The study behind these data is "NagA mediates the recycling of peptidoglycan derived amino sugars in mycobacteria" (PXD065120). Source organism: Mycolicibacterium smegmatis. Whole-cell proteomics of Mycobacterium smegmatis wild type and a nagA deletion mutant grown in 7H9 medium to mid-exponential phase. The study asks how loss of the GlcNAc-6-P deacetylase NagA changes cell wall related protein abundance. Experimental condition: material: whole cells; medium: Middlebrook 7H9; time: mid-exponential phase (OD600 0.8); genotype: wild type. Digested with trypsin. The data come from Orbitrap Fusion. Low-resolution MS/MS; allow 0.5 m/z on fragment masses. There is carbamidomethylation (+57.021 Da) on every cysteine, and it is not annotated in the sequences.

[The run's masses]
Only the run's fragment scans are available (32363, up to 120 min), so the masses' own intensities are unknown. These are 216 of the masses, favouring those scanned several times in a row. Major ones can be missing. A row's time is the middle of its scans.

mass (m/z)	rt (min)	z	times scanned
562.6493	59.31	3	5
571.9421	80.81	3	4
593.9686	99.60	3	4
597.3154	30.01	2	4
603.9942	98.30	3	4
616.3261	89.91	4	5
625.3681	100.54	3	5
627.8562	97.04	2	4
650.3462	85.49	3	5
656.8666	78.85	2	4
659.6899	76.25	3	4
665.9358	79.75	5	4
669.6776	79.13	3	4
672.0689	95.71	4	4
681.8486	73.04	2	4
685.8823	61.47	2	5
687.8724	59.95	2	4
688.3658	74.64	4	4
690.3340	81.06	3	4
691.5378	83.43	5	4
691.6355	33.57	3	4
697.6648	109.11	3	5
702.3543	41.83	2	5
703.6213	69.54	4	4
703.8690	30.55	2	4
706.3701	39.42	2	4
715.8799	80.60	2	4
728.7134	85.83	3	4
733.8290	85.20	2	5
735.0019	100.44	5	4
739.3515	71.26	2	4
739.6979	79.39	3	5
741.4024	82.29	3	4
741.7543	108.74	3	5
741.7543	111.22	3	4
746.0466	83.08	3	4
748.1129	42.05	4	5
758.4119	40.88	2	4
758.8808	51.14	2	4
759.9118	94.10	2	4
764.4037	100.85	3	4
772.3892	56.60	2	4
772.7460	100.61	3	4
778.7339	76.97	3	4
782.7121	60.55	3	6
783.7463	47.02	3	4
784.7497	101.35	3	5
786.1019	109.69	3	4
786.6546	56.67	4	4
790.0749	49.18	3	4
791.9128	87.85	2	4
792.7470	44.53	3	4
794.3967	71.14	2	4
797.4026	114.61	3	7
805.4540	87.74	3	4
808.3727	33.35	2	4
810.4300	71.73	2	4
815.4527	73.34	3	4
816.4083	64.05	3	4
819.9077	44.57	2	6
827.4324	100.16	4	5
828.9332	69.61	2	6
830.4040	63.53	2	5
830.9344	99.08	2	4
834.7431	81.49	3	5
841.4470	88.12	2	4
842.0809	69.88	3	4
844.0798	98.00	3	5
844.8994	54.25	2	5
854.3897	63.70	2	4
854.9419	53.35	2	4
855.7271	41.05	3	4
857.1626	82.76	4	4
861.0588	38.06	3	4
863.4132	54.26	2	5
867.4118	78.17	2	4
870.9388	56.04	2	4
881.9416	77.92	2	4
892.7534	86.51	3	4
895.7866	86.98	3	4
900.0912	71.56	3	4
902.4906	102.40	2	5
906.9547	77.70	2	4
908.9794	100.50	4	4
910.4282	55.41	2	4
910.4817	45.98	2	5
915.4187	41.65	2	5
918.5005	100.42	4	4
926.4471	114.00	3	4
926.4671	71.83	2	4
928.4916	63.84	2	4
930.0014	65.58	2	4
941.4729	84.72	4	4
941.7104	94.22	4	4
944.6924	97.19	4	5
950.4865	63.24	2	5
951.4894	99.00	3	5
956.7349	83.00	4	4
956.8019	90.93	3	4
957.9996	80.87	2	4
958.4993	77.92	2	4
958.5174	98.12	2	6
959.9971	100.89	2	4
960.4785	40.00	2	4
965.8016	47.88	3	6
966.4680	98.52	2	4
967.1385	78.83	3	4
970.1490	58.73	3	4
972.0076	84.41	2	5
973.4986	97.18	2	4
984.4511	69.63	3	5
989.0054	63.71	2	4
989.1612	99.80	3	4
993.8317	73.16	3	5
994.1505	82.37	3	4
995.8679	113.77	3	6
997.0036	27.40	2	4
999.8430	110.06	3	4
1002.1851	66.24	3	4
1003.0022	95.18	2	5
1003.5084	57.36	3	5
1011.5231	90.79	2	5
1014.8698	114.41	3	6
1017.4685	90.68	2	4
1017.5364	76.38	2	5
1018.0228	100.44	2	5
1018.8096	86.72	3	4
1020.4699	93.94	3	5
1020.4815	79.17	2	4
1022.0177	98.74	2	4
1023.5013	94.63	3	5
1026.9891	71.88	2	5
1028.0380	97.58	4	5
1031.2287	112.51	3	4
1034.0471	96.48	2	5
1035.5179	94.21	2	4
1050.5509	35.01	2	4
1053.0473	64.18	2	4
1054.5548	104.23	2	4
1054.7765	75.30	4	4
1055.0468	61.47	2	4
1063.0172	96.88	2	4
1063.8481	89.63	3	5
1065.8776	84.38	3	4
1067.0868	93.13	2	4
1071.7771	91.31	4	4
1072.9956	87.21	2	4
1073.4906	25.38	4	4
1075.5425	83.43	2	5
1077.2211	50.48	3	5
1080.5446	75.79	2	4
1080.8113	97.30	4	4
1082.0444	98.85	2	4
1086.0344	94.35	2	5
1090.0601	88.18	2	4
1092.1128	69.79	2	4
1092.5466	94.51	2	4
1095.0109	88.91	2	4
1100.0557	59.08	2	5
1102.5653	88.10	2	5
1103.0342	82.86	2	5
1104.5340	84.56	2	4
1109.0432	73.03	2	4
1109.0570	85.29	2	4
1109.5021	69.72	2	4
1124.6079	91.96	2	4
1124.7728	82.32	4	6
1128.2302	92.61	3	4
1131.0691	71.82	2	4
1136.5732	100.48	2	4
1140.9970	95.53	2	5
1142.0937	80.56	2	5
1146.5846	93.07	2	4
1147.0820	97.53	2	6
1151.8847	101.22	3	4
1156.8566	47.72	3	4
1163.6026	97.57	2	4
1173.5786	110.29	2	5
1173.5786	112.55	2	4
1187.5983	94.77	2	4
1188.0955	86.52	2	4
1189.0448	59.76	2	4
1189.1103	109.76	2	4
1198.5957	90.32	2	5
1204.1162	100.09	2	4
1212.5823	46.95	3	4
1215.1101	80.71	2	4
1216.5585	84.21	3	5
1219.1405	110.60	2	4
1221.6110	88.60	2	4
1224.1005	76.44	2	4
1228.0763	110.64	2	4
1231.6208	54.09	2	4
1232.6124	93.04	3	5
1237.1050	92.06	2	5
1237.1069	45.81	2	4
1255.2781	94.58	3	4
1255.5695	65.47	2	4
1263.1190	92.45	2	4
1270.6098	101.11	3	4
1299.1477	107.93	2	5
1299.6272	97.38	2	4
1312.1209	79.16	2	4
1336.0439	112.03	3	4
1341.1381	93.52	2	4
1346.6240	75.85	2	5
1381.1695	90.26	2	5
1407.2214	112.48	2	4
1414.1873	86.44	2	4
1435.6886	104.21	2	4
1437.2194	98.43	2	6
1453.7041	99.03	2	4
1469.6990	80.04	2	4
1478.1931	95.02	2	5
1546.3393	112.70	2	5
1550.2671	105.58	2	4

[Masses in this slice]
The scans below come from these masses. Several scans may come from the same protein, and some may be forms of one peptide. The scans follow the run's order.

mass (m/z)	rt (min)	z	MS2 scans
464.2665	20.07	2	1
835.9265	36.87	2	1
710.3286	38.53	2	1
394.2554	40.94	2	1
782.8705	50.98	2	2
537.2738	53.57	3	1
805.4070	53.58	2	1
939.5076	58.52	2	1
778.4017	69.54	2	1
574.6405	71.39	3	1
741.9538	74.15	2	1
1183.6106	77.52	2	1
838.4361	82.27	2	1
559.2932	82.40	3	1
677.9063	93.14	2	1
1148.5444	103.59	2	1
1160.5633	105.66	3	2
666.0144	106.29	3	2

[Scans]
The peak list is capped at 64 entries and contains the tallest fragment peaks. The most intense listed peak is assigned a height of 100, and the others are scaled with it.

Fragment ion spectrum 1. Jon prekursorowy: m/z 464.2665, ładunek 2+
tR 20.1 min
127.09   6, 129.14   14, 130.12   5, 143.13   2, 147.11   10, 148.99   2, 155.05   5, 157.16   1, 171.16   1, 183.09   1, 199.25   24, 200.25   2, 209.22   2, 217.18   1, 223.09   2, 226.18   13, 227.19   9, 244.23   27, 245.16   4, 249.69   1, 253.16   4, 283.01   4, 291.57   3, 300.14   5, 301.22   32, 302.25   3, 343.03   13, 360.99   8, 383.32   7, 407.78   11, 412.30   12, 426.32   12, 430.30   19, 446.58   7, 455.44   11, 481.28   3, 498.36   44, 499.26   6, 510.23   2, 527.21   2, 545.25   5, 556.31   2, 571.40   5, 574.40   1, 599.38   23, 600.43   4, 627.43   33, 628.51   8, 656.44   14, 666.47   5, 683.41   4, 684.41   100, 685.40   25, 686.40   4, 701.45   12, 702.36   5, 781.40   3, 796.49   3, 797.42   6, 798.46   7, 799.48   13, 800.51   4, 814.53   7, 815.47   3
Peak labels: y1 = 147.11, y2 = 244.23, y3 = 301.22, y4 = 430.30, y5 = 545.25, y6 = 701.45, y7 = 814.53, y7^2 = 407.78, b3 = 383.32, b4 = 498.36, b5 = 627.43, b6 = 684.41, b7 = 781.40, y1-18 = 129.14, y2-18 = 226.18, y4-18 = 412.30, y5-18 = 527.21, y6-18 = 683.41, y7-18 = 796.49, y7-17 = 797.42, b2-18 = 209.22, b4-17 = 481.28, b6-18 = 666.47, a2 = 199.25, a5 = 599.38, a6 = 656.44, precursor-18^2 = 455.44, b4 M+1 = 499.26, b5 M+1 = 628.51, b6 M+1 = 685.40, y6 M+1 = 702.36, y7 M+1 = 815.47
Suggested sequence: LIRDEGPK
Confidence: 99%
From: Nucleotide-binding protein MSMEG_1165 (MSMEG_1165, A0QRM0)

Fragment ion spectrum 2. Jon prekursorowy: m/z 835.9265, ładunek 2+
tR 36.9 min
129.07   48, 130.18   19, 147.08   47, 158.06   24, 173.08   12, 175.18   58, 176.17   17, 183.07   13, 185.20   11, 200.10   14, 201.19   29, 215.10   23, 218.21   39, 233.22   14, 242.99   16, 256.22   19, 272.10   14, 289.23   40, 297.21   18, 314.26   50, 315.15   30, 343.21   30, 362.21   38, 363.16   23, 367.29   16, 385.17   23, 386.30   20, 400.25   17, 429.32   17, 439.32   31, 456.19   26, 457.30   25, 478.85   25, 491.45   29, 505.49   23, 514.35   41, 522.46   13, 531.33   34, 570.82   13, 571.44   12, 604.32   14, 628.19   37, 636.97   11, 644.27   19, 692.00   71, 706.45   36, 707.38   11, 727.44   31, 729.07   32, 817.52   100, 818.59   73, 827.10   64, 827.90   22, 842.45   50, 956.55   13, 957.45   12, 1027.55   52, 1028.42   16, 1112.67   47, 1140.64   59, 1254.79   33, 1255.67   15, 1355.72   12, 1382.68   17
Peak labels: y1 = 147.08, y2 = 218.21, y3 = 289.23, y5 = 531.33, y6 = 644.27, y10^2 = 522.46, y13^2 = 729.07, b2 = 215.10, b6 = 727.44, b7 = 842.45, b8 = 956.55, b8^2 = 478.85, b9 = 1027.55, b10 = 1140.64, b10^2 = 570.82, b11 = 1254.79, b12 = 1382.68, b12^2 = 692.00, y1-18 = 129.07, y2-18 = 200.10, y2-17 = 201.19, y4-17 = 400.25, a3 = 343.21, b9^2 or y5-17 = 514.35, precursor-18^2 = 827.10, b9 M+1 = 1028.42, b11 M+1 = 1255.67
Suggested sequence: VDRQEVDNALNQAAK
Confidence: 99%
From: Nucleotide-binding protein MSMEG_1165 (MSMEG_1165, A0QRM0)

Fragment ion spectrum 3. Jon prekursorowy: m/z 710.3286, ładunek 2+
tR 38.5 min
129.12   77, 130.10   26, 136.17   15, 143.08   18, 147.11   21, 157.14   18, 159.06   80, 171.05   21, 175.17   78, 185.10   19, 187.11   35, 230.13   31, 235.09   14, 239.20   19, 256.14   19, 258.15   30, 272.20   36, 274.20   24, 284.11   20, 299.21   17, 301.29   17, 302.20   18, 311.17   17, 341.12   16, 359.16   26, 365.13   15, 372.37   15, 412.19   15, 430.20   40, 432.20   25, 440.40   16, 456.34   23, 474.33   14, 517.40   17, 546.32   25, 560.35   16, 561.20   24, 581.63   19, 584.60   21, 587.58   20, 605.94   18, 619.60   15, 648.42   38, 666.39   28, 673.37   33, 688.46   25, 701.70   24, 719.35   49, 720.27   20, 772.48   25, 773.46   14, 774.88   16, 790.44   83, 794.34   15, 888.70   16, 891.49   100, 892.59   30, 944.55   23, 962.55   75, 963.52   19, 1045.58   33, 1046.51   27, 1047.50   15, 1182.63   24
Peak labels: y1 = 175.17, y3 = 432.20, y4 = 561.20, y5 = 648.42, y6 = 719.35, y7 = 790.44, y8 = 891.49, y9 = 962.55, b2 = 157.14, b3 = 272.20, b8 = 772.48, y9-18 = 944.55, a2 = 129.12, W immonium = 159.06, y6 M+1 = 720.27, b8 M+1 = 773.46, y8 M+1 = 892.59, y9 M+1 = 963.52
Suggested sequence: VGDWATAASEQER
Confidence: 99%
From: Dihydrodipicolinate synthase (MSMEG_0877, A0QQU1)

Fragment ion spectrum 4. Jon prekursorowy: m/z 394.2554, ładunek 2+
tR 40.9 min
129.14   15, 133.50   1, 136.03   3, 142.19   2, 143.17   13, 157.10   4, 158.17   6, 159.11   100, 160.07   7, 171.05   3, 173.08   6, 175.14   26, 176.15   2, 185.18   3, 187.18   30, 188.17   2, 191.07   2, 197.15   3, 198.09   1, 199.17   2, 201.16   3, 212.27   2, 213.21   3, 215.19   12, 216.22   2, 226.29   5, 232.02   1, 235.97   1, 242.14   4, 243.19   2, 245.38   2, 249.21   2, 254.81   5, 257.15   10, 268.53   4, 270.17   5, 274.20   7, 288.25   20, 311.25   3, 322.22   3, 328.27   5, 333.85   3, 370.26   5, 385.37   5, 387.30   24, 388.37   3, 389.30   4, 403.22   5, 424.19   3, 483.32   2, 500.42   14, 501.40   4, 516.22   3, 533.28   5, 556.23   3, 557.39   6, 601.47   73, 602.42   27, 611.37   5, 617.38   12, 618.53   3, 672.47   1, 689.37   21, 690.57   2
Peak labels: y1 = 175.14, y2 = 274.20, y3 = 387.30, y4 = 500.42, y5 = 601.47, b2 = 187.18, b3 = 288.25, y1-17 = 158.17, y2-17 = 257.15, y3-17 = 370.26, b3-18 = 270.17, a2 = 159.11, y3 M+1 = 388.37, y4 M+1 = 501.40, y5 M+1 = 602.42
Suggested sequence: SVTLLVR
Confidence: 99%
From: Response regulator receiver modulated FAD-dependent pyridine nucleotide-disulfide oxidoreductase (MSMEI_1480, I7FGH9)

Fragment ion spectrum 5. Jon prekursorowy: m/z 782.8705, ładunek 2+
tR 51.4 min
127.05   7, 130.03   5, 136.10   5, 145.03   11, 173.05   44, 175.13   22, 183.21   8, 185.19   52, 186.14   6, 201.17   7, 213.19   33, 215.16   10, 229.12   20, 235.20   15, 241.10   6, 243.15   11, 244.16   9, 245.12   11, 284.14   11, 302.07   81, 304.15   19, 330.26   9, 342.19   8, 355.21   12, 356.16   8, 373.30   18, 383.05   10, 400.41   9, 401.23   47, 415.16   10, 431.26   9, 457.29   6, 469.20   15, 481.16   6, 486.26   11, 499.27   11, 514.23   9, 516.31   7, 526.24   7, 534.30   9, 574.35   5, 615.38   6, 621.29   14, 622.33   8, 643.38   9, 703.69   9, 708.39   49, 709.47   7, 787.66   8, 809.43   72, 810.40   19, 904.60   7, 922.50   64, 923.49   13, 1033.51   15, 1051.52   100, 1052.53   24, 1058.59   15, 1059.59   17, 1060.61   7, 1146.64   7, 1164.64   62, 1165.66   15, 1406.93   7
Peak labels: y1 = 175.13, y2 = 304.15, y4 = 534.30, y5 = 621.29, y6 = 708.39, y7 = 809.43, y8 = 922.50, y9 = 1051.52, y9^2 = 526.24, y10 = 1164.64, b2 = 173.05, b3 = 302.07, b4 = 401.23, b5 = 514.23, b6 = 643.38, y3-18 = 415.16, y4-18 = 516.31, y8-18 = 904.60, y9-18 = 1033.51, y10-18 = 1146.64, b3-18 = 284.14, b4-18 = 383.05, a2 = 145.03, a4 = 373.30, a5 = 486.26, a6 = 615.38, y6 M+1 = 709.47, y7 M+1 = 810.40, y8 M+1 = 923.49, y9 M+1 = 1052.53, y10 M+1 = 1165.66
Suggested sequence: GDEVIELTSSTEER
Confidence: 99%
From: Nucleotide-binding protein MSMEG_1165 (MSMEG_1165, A0QRM0)

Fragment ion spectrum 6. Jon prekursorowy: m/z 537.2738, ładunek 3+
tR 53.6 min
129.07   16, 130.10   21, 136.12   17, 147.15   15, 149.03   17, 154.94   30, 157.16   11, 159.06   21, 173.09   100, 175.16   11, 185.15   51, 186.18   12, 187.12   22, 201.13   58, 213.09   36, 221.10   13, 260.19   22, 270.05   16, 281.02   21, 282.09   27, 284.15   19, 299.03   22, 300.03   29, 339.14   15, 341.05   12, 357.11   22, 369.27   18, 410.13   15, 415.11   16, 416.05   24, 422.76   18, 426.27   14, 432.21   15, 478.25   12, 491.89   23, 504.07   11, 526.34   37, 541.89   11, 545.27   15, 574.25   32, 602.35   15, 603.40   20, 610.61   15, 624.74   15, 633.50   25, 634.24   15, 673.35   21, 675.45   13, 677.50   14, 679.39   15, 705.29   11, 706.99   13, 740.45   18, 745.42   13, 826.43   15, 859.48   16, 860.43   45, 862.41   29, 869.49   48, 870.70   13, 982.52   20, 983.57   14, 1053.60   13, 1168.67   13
Peak labels: y1 = 147.15, y2 = 260.19, y4 = 526.34, y6 = 740.45, y7 = 869.49, y8 = 982.52, y8^2 = 491.89, y9 = 1053.60, y10 = 1168.67, y11^2 = 633.50, y13^2 = 705.29, b2 = 201.13, y1-18 = 129.07, y1-17 = 130.10, b12-18^2 = 602.35, a2 = 173.09, y8 M+1 = 983.57
Suggested sequence: AESGPDALETLHELK
Confidence: 99%
From: Response regulator receiver modulated FAD-dependent pyridine nucleotide-disulfide oxidoreductase (MSMEI_1480, I7FGH9)

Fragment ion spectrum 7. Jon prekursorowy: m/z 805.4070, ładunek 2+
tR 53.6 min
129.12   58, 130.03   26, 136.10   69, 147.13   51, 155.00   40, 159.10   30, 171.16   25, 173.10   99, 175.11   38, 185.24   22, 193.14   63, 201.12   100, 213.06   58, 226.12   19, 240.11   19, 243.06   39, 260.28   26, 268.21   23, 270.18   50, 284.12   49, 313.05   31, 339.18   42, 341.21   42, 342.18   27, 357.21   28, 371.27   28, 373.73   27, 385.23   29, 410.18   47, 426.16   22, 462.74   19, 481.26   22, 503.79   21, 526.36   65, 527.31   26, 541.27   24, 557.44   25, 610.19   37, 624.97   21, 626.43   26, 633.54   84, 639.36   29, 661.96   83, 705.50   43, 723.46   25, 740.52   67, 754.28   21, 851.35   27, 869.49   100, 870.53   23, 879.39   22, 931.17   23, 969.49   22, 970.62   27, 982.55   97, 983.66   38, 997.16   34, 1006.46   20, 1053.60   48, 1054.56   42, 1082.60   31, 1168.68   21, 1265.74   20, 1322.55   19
The same neutral mass as scan 6, at another charge and at about the same time. Shared peaks include that scan's y4, y6, y7, y8, y9, y10, y11^2 and y13^2.
Peak labels: y1 = 147.13, y2 = 260.28, y4 = 526.36, y5 = 639.36, y6 = 740.52, y7 = 869.49, y8 = 982.55, y9 = 1053.60, y10 = 1168.68, y11 = 1265.74, y11^2 = 633.54, y12^2 = 661.96, y13^2 = 705.50, b2 = 201.12, b6 = 557.44, y1-18 = 129.12, y3-18 = 371.27, b3-18 = 270.18, a2 = 173.10, y4 M+1 = 527.31, y7 M+1 = 870.53, y8 M+1 = 983.66
Suggested sequence: AESGPDALETLHELK
Confidence: 99%
From: Response regulator receiver modulated FAD-dependent pyridine nucleotide-disulfide oxidoreductase (MSMEI_1480, I7FGH9)

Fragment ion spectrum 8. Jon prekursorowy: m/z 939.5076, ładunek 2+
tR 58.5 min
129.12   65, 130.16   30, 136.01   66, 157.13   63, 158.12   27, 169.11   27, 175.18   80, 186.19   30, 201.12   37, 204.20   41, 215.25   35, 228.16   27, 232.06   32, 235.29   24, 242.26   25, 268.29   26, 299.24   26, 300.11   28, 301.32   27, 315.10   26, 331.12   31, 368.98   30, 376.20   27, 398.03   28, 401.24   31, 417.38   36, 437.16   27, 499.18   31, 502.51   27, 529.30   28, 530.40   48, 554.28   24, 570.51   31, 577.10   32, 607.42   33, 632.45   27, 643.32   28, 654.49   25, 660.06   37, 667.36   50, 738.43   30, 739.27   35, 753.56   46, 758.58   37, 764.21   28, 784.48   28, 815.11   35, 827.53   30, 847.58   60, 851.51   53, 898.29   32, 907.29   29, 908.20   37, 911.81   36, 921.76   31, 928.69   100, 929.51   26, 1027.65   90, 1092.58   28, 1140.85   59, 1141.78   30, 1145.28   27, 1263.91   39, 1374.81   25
Peak labels: y1 = 175.18, y3 = 417.38, y6 = 758.58, y8 = 928.69, y9 = 1027.65, y10 = 1140.85, y15^2 = 847.58, b3 = 242.26, b7 = 738.43, b8 = 851.51, y4-17 = 529.30, y12-18 = 1374.81, a2 or y1-18 = 157.13, y8 M+1 = 929.51, y10 M+1 = 1141.78
Suggested sequence: AIGEDDHLVGLVLENKR
Confidence: 99%
From: Response regulator receiver modulated FAD-dependent pyridine nucleotide-disulfide oxidoreductase (MSMEI_1480, I7FGH9)

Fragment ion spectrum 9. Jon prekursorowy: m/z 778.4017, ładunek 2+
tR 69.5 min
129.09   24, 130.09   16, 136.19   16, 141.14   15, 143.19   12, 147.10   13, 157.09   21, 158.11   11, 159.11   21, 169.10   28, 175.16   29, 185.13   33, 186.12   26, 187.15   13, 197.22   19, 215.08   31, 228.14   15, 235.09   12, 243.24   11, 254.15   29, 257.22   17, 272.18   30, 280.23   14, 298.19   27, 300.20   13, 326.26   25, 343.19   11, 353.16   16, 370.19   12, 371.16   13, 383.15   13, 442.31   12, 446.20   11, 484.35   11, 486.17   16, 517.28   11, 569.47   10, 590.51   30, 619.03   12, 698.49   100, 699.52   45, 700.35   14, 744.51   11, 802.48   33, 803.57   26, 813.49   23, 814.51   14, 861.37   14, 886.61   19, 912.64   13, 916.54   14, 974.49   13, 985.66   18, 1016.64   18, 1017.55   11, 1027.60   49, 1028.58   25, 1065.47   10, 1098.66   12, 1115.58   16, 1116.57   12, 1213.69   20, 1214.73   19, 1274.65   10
Peak labels: y1 = 175.16, y6 = 698.49, y7 = 813.49, y8 = 912.64, y9 = 1027.60, y11 = 1213.69, b2 = 159.11, b4 = 343.19, y1-18 = 157.09, b2-18 = 141.14, a3 = 228.14, y6 M+1 = 699.52, y7 M+1 = 814.51, y9 M+1 = 1028.58
Suggested sequence: ASPSSVDVDPLALER
Confidence: 99%
From: Regulatory protein, MarR (MSMEG_0538, A0QPW1)

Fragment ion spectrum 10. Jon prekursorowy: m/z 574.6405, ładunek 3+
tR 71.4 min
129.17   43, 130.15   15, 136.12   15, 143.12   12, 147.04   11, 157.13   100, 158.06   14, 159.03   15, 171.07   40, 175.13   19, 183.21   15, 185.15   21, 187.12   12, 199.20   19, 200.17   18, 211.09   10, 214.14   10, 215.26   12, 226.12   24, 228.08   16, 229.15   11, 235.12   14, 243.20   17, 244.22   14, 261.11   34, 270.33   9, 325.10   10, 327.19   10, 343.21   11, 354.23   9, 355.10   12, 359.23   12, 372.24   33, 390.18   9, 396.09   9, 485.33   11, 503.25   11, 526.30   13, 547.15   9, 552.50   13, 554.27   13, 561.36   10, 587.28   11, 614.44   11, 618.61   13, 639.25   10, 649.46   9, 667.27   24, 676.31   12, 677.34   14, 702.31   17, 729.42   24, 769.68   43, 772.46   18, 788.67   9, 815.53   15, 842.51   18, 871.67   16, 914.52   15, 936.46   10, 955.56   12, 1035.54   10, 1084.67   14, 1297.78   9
Relative to scan 8, the neutral mass is about 156.10 Da lighter. Moved by the same mass, divided by the ion's charge: scan 8's y3 to 261.11 (y2 here), y8 to 772.46 (y7 here), y9 to 871.67 (y8 here), y15^2 to 769.68 (y14^2 here).
Peak labels: y1 = 147.04, y2 = 261.11, y3 = 390.18, y4 = 503.25, y7 = 772.46, y8 = 871.67, y12^2 = 676.31, y14^2 = 769.68, b2 = 185.15, b15^2 = 788.67, y1-18 = 129.17, y2-18 = 243.20, y3-18 = 372.24, y4-18 = 485.33, a2 = 157.13, a3 = 214.14, a4 = 343.21, b13^2 or y12-18^2 = 667.27
Suggested sequence: AIGEDDHLVGLVLENK
Confidence: 99%
From: Response regulator receiver modulated FAD-dependent pyridine nucleotide-disulfide oxidoreductase (MSMEI_1480, I7FGH9)

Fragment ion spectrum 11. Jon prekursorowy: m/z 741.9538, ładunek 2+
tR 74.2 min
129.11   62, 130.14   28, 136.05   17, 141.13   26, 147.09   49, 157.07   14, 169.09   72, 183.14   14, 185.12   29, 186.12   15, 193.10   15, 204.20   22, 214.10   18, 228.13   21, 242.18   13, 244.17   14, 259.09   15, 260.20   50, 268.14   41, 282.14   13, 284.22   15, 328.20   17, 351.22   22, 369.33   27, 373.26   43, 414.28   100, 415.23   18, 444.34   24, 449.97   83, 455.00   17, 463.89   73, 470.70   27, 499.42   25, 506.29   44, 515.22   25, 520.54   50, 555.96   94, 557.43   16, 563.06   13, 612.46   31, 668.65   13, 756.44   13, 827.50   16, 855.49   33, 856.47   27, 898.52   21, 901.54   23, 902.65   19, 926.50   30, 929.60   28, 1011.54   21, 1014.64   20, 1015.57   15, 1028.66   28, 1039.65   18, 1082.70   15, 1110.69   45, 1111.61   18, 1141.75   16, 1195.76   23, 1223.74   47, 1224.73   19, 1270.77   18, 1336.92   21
Peak labels: y1 = 147.09, y2 = 260.20, y3 = 373.26, y4 = 444.34, y5 = 557.43, y8 = 855.49, b4 = 515.22, b6 = 756.44, b7 = 827.50, b7^2 = 414.28, b8 = 926.50, b8^2 = 463.89, b9 = 1039.65, b9^2 = 520.54, b10 = 1110.69, b10^2 = 555.96, b11 = 1223.74, b11^2 = 612.46, y1-18 = 129.11, y2-18 = 242.18, b2-17 = 268.14, a8 = 898.52, a9 = 1011.54, a11 = 1195.76, b10 M+1 = 1111.61, b11 M+1 = 1224.73
Suggested sequence: KRDDLQAVIALLK
Confidence: 99%
From: Nucleotide-binding protein MSMEG_1165 (MSMEG_1165, A0QRM0)

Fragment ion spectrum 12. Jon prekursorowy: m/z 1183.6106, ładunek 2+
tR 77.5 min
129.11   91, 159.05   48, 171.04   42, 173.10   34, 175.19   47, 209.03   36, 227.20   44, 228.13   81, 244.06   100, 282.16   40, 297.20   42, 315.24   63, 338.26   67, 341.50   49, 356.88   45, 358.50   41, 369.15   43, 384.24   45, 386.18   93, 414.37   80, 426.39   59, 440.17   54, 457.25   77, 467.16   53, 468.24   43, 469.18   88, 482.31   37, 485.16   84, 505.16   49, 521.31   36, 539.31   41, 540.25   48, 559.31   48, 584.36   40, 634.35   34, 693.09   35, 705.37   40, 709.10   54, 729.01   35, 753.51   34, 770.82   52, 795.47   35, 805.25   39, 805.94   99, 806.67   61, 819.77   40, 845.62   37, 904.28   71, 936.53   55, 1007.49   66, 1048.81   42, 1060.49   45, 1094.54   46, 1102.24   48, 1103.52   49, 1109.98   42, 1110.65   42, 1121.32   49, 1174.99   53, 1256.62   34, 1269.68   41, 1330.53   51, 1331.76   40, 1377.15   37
Peak labels: y1 = 175.19, y8 = 936.53, y9 = 1007.49, y11 = 1269.68, y12^2 = 709.10, y14^2 = 805.94, b2 = 129.11, b4 = 315.24, b5 = 386.18, b6 = 485.16, b7 = 584.36, precursor-18^2 = 1174.99
Suggested sequence: AGADAVVATPPFYVAPHADEVIR
Confidence: 99%
From: Dihydrodipicolinate synthase (MSMEG_0877, A0QQU1)

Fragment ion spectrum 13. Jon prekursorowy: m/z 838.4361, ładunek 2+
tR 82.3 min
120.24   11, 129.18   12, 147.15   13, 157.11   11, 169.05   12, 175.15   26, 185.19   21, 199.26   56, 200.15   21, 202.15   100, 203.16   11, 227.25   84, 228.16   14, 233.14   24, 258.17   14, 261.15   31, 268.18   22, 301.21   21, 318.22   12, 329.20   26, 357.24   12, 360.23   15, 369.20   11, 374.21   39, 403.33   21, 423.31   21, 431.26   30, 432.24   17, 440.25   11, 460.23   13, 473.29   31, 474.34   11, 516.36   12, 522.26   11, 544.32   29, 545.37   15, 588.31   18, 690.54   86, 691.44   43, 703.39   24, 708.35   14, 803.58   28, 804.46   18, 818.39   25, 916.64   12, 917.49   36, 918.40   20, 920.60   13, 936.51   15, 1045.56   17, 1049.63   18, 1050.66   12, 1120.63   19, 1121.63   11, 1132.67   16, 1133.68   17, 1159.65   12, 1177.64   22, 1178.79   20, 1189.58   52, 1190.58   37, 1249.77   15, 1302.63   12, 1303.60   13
Peak labels: y1 = 175.15, y3 = 360.23, y4 = 473.29, y5 = 588.31, y6 = 703.39, y7 = 818.39, y8 = 917.49, y9 = 1045.56, y10 = 1132.67, y11 = 1189.58, y12 = 1302.63, b2 = 227.25, b3 = 374.21, b5 = 544.32, y1-18 = 157.11, a2 = 199.26, a5 = 516.36, F immonium = 120.24, y4 M+1 = 474.34, y8 M+1 = 918.40, y11 M+1 = 1190.58
Suggested sequence: IIFLGSQVDDDIANR
Confidence: 99%
From: ATP-dependent Clp protease proteolytic subunit (clpP, A0R198)

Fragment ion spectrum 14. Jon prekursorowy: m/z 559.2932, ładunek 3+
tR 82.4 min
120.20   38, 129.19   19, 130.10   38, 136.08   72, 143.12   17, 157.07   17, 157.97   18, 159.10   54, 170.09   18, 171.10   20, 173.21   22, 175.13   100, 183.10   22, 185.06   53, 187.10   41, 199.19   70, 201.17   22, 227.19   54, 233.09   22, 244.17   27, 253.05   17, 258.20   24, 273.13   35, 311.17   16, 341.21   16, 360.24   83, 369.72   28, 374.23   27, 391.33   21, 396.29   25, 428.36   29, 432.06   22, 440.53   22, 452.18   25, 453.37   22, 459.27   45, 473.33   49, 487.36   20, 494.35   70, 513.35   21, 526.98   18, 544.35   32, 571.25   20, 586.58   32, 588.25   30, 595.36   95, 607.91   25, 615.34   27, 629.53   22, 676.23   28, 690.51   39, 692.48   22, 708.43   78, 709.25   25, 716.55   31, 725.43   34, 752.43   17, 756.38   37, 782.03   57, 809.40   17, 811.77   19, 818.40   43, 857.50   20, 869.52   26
The same neutral mass as scan 13, in a different charge state and at about the same time. Shared peaks include that scan's b2, b3, b5, y1, y3, y4, y5 and y7.
Peak labels: y1 = 175.13, y3 = 360.24, y4 = 473.33, y5 = 588.25, y7 = 818.40, y8^2 = 459.27, y11^2 = 595.36, y13^2 = 725.43, y14^2 = 782.03, b2 = 227.19, b3 = 374.23, b4 = 487.36, b5 = 544.35, y1-18 = 157.07, y5-17 = 571.25, a2 = 199.19, F immonium = 120.20
Suggested sequence: IIFLGSQVDDDIANR
Confidence: 99%
From: ATP-dependent Clp protease proteolytic subunit (clpP, A0R198)

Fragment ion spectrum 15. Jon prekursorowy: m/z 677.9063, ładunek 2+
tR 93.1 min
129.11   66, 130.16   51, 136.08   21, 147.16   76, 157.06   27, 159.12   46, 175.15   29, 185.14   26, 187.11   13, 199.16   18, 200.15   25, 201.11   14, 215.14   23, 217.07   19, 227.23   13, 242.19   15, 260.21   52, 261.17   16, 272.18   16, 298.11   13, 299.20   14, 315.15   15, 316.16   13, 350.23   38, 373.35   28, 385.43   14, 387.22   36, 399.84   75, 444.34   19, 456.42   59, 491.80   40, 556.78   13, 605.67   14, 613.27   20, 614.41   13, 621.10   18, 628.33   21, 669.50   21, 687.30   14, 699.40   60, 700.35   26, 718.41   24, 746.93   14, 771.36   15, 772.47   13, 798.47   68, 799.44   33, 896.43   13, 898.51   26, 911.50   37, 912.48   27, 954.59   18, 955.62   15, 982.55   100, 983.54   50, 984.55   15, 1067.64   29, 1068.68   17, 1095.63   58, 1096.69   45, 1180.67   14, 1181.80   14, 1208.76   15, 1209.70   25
Relative to scan 11, this peptide measures about 128.10 Da lighter. Shared peaks include that scan's y1, y2, y3 and y4. Moved by the same mass, divided by the ion's charge: that scan's b4 to 387.22 (b3 here), b6 to 628.33 (b5 here), b7 to 699.40 (b6 here), b7^2 to 350.23 (b6^2 here), b8 to 798.47 (b7 here).
Peak labels: y1 = 147.16, y2 = 260.21, y3 = 373.35, y4 = 444.34, b2 = 272.18, b3 = 387.22, b5 = 628.33, b6 = 699.40, b6^2 = 350.23, b7 = 798.47, b7^2 = 399.84, b8 = 911.50, b8^2 = 456.42, b9 = 982.55, b9^2 = 491.80, b10 = 1095.63, b11 = 1208.76, y2-18 = 242.19, a1 = 129.11, a9 = 954.59, a10 = 1067.64, b6 M+1 = 700.35, b7 M+1 = 799.44, b8 M+1 = 912.48, b9 M+1 = 983.54, b10 M+1 = 1096.69
Suggested sequence: RDDLQAVIALLK
Confidence: 99%
From: Nucleotide-binding protein MSMEG_1165 (MSMEG_1165, A0QRM0)

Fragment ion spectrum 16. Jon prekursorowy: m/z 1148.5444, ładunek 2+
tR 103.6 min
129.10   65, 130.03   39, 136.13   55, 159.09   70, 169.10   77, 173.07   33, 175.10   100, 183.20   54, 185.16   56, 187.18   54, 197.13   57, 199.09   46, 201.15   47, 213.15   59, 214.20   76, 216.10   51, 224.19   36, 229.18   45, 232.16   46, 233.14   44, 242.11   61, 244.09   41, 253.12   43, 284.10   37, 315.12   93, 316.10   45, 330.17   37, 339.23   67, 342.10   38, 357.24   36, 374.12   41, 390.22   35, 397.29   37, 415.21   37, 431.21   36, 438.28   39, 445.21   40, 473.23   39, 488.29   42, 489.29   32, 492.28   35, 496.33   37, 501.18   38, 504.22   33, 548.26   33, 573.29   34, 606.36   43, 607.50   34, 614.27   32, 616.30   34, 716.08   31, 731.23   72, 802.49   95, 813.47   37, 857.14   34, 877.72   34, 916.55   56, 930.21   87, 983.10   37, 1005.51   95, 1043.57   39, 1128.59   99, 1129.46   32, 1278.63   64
Peak labels: y1 = 175.10, y2 = 232.16, y4 = 492.28, y5 = 606.36, y7 = 802.49, y8 = 916.55, y10 = 1128.59, b2 = 242.11, b3 = 339.23, b4 = 438.28, b2-18 = 224.19, a2 = 214.20, W immonium = 159.09, y10 M+1 = 1129.46
Suggested sequence: QLPVPGCWDDPDNPVNFIGR
Confidence: 99%
From: Response regulator receiver modulated FAD-dependent pyridine nucleotide-disulfide oxidoreductase (MSMEI_1480, I7FGH9)

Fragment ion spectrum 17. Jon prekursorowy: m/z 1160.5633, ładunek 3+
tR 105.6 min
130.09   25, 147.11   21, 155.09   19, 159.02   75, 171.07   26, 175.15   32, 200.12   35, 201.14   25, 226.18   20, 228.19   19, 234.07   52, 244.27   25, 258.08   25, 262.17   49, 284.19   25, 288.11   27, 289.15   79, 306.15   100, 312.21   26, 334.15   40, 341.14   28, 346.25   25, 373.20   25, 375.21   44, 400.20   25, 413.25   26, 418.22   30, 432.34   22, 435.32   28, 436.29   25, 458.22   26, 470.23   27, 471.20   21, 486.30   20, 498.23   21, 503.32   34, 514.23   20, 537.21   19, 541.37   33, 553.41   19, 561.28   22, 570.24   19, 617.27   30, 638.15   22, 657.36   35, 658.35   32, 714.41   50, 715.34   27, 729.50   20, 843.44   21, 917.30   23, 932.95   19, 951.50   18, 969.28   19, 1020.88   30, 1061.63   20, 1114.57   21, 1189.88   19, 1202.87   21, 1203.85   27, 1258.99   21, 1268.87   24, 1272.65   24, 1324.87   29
Peak labels: y1 = 147.11, y2 = 262.17, y3 = 375.21, y4 = 432.34, y5 = 503.32, y7 = 657.36, y8 = 714.41, y9 = 843.44, y24^2 = 1202.87, b2 = 334.15, b3 = 435.32, b18^2 = 1061.63, y1-17 = 130.09, y5-17 = 486.30, b5-17 = 617.27, a2 = 306.15, W immonium = 159.02, y8 M+1 = 715.34
Suggested sequence: WFTAQEALEYGFVDHIITSASVNGEGPGAGLDK
Confidence: 90%
From: ATP-dependent Clp protease proteolytic subunit (clpP, A0R198)

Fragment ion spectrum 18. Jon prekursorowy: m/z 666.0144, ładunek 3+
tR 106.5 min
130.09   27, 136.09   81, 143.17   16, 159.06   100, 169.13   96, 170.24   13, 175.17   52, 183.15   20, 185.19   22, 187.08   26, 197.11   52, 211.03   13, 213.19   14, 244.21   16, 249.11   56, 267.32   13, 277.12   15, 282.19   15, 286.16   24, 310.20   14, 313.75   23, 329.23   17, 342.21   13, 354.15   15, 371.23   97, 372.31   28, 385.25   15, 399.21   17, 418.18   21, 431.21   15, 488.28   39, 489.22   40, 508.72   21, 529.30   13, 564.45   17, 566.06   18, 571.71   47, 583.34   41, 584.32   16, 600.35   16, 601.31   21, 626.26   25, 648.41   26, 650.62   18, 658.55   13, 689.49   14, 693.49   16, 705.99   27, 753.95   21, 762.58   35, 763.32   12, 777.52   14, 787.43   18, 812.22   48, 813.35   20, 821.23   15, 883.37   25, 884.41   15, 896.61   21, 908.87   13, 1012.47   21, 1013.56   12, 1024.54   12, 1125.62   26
Peak labels: y1 = 175.17, y4 = 418.18, y5 = 489.22, y6 = 626.26, y6^2 = 313.75, y8 = 883.37, y9 = 1012.47, y10 = 1125.62, y12^2 = 648.41, y13^2 = 705.99, y14^2 = 762.58, b2 = 277.12, a2 = 249.11, y7 or y15^2 = 812.22, Y immonium = 136.09, W immonium = 159.06, y8 M+1 = 884.41, y9 M+1 = 1013.56
Suggested sequence: LYPVIDGLLEAWHAAGDR
Confidence: 99%
From: Response regulator receiver modulated FAD-dependent pyridine nucleotide-disulfide oxidoreductase (MSMEI_1480, I7FGH9)

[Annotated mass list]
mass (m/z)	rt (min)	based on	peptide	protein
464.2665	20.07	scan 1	LIRDEGPK	MSMEG_1165
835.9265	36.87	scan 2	VDRQEVDNALNQAAK	MSMEG_1165
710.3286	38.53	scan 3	VGDWATAASEQER	Dihydrodipicolinate synthase (A0QQU1)
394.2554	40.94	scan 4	SVTLLVR	Response regulator receiver modulated FAD-dependent pyridine nucleotide-disulfide oxidoreductase (I7FGH9)
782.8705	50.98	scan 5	GDEVIELTSSTEER	MSMEG_1165
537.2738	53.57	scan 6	AESGPDALETLHELK	Response regulator receiver modulated FAD-dependent pyridine nucleotide-disulfide oxidoreductase (I7FGH9)
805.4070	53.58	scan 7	AESGPDALETLHELK	Response regulator receiver modulated FAD-dependent pyridine nucleotide-disulfide oxidoreductase (I7FGH9)
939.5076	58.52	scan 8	AIGEDDHLVGLVLENKR	Response regulator receiver modulated FAD-dependent pyridine nucleotide-disulfide oxidoreductase (I7FGH9)
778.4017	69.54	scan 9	ASPSSVDVDPLALER	Regulatory protein, MarR (A0QPW1)
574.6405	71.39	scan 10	AIGEDDHLVGLVLENK	Response regulator receiver modulated FAD-dependent pyridine nucleotide-disulfide oxidoreductase (I7FGH9)
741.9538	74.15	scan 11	KRDDLQAVIALLK	MSMEG_1165
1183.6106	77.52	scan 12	AGADAVVATPPFYVAPHADEVIR	Dihydrodipicolinate synthase (A0QQU1)
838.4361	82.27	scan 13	IIFLGSQVDDDIANR	clpP
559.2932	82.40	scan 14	IIFLGSQVDDDIANR	clpP
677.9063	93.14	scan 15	RDDLQAVIALLK	MSMEG_1165
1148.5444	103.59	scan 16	QLPVPGCWDDPDNPVNFIGR	Response regulator receiver modulated FAD-dependent pyridine nucleotide-disulfide oxidoreductase (I7FGH9)
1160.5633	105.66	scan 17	WFTAQEALEYGFVDHIITSASVNGEGPGAGLDK	clpP
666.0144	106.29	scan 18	LYPVIDGLLEAWHAAGDR	Response regulator receiver modulated FAD-dependent pyridine nucleotide-disulfide oxidoreductase (I7FGH9)

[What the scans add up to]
- Scans 1, 2, 5, 11 and 15: 5 peptides of Nucleotide-binding protein MSMEG_1165 (MSMEG_1165, A0QRM0). These scans cover residues 12-26, 45-58, 113-120 and 137-149 of its 163 residues.
- Scans 3 and 12: 2 peptides of Dihydrodipicolinate synthase (MSMEG_0877, A0QQU1). These scans cover residues 102-124 and 231-243 of its 310 residues.
- Scans 4, 6, 7, 8, 10, 16 and 18: 6 peptides of Response regulator receiver modulated FAD-dependent pyridine nucleotide-disulfide oxidoreductase (MSMEI_1480, I7FGH9). These scans cover residues 43-57, 129-146, 348-367, 408-414 and 447-463 of its 563 residues.
- Scans 13, 14 and 17: 2 peptides of ATP-dependent Clp protease proteolytic subunit (clpP, A0R198). These scans cover residues 26-40 and 171-203 of its 203 residues.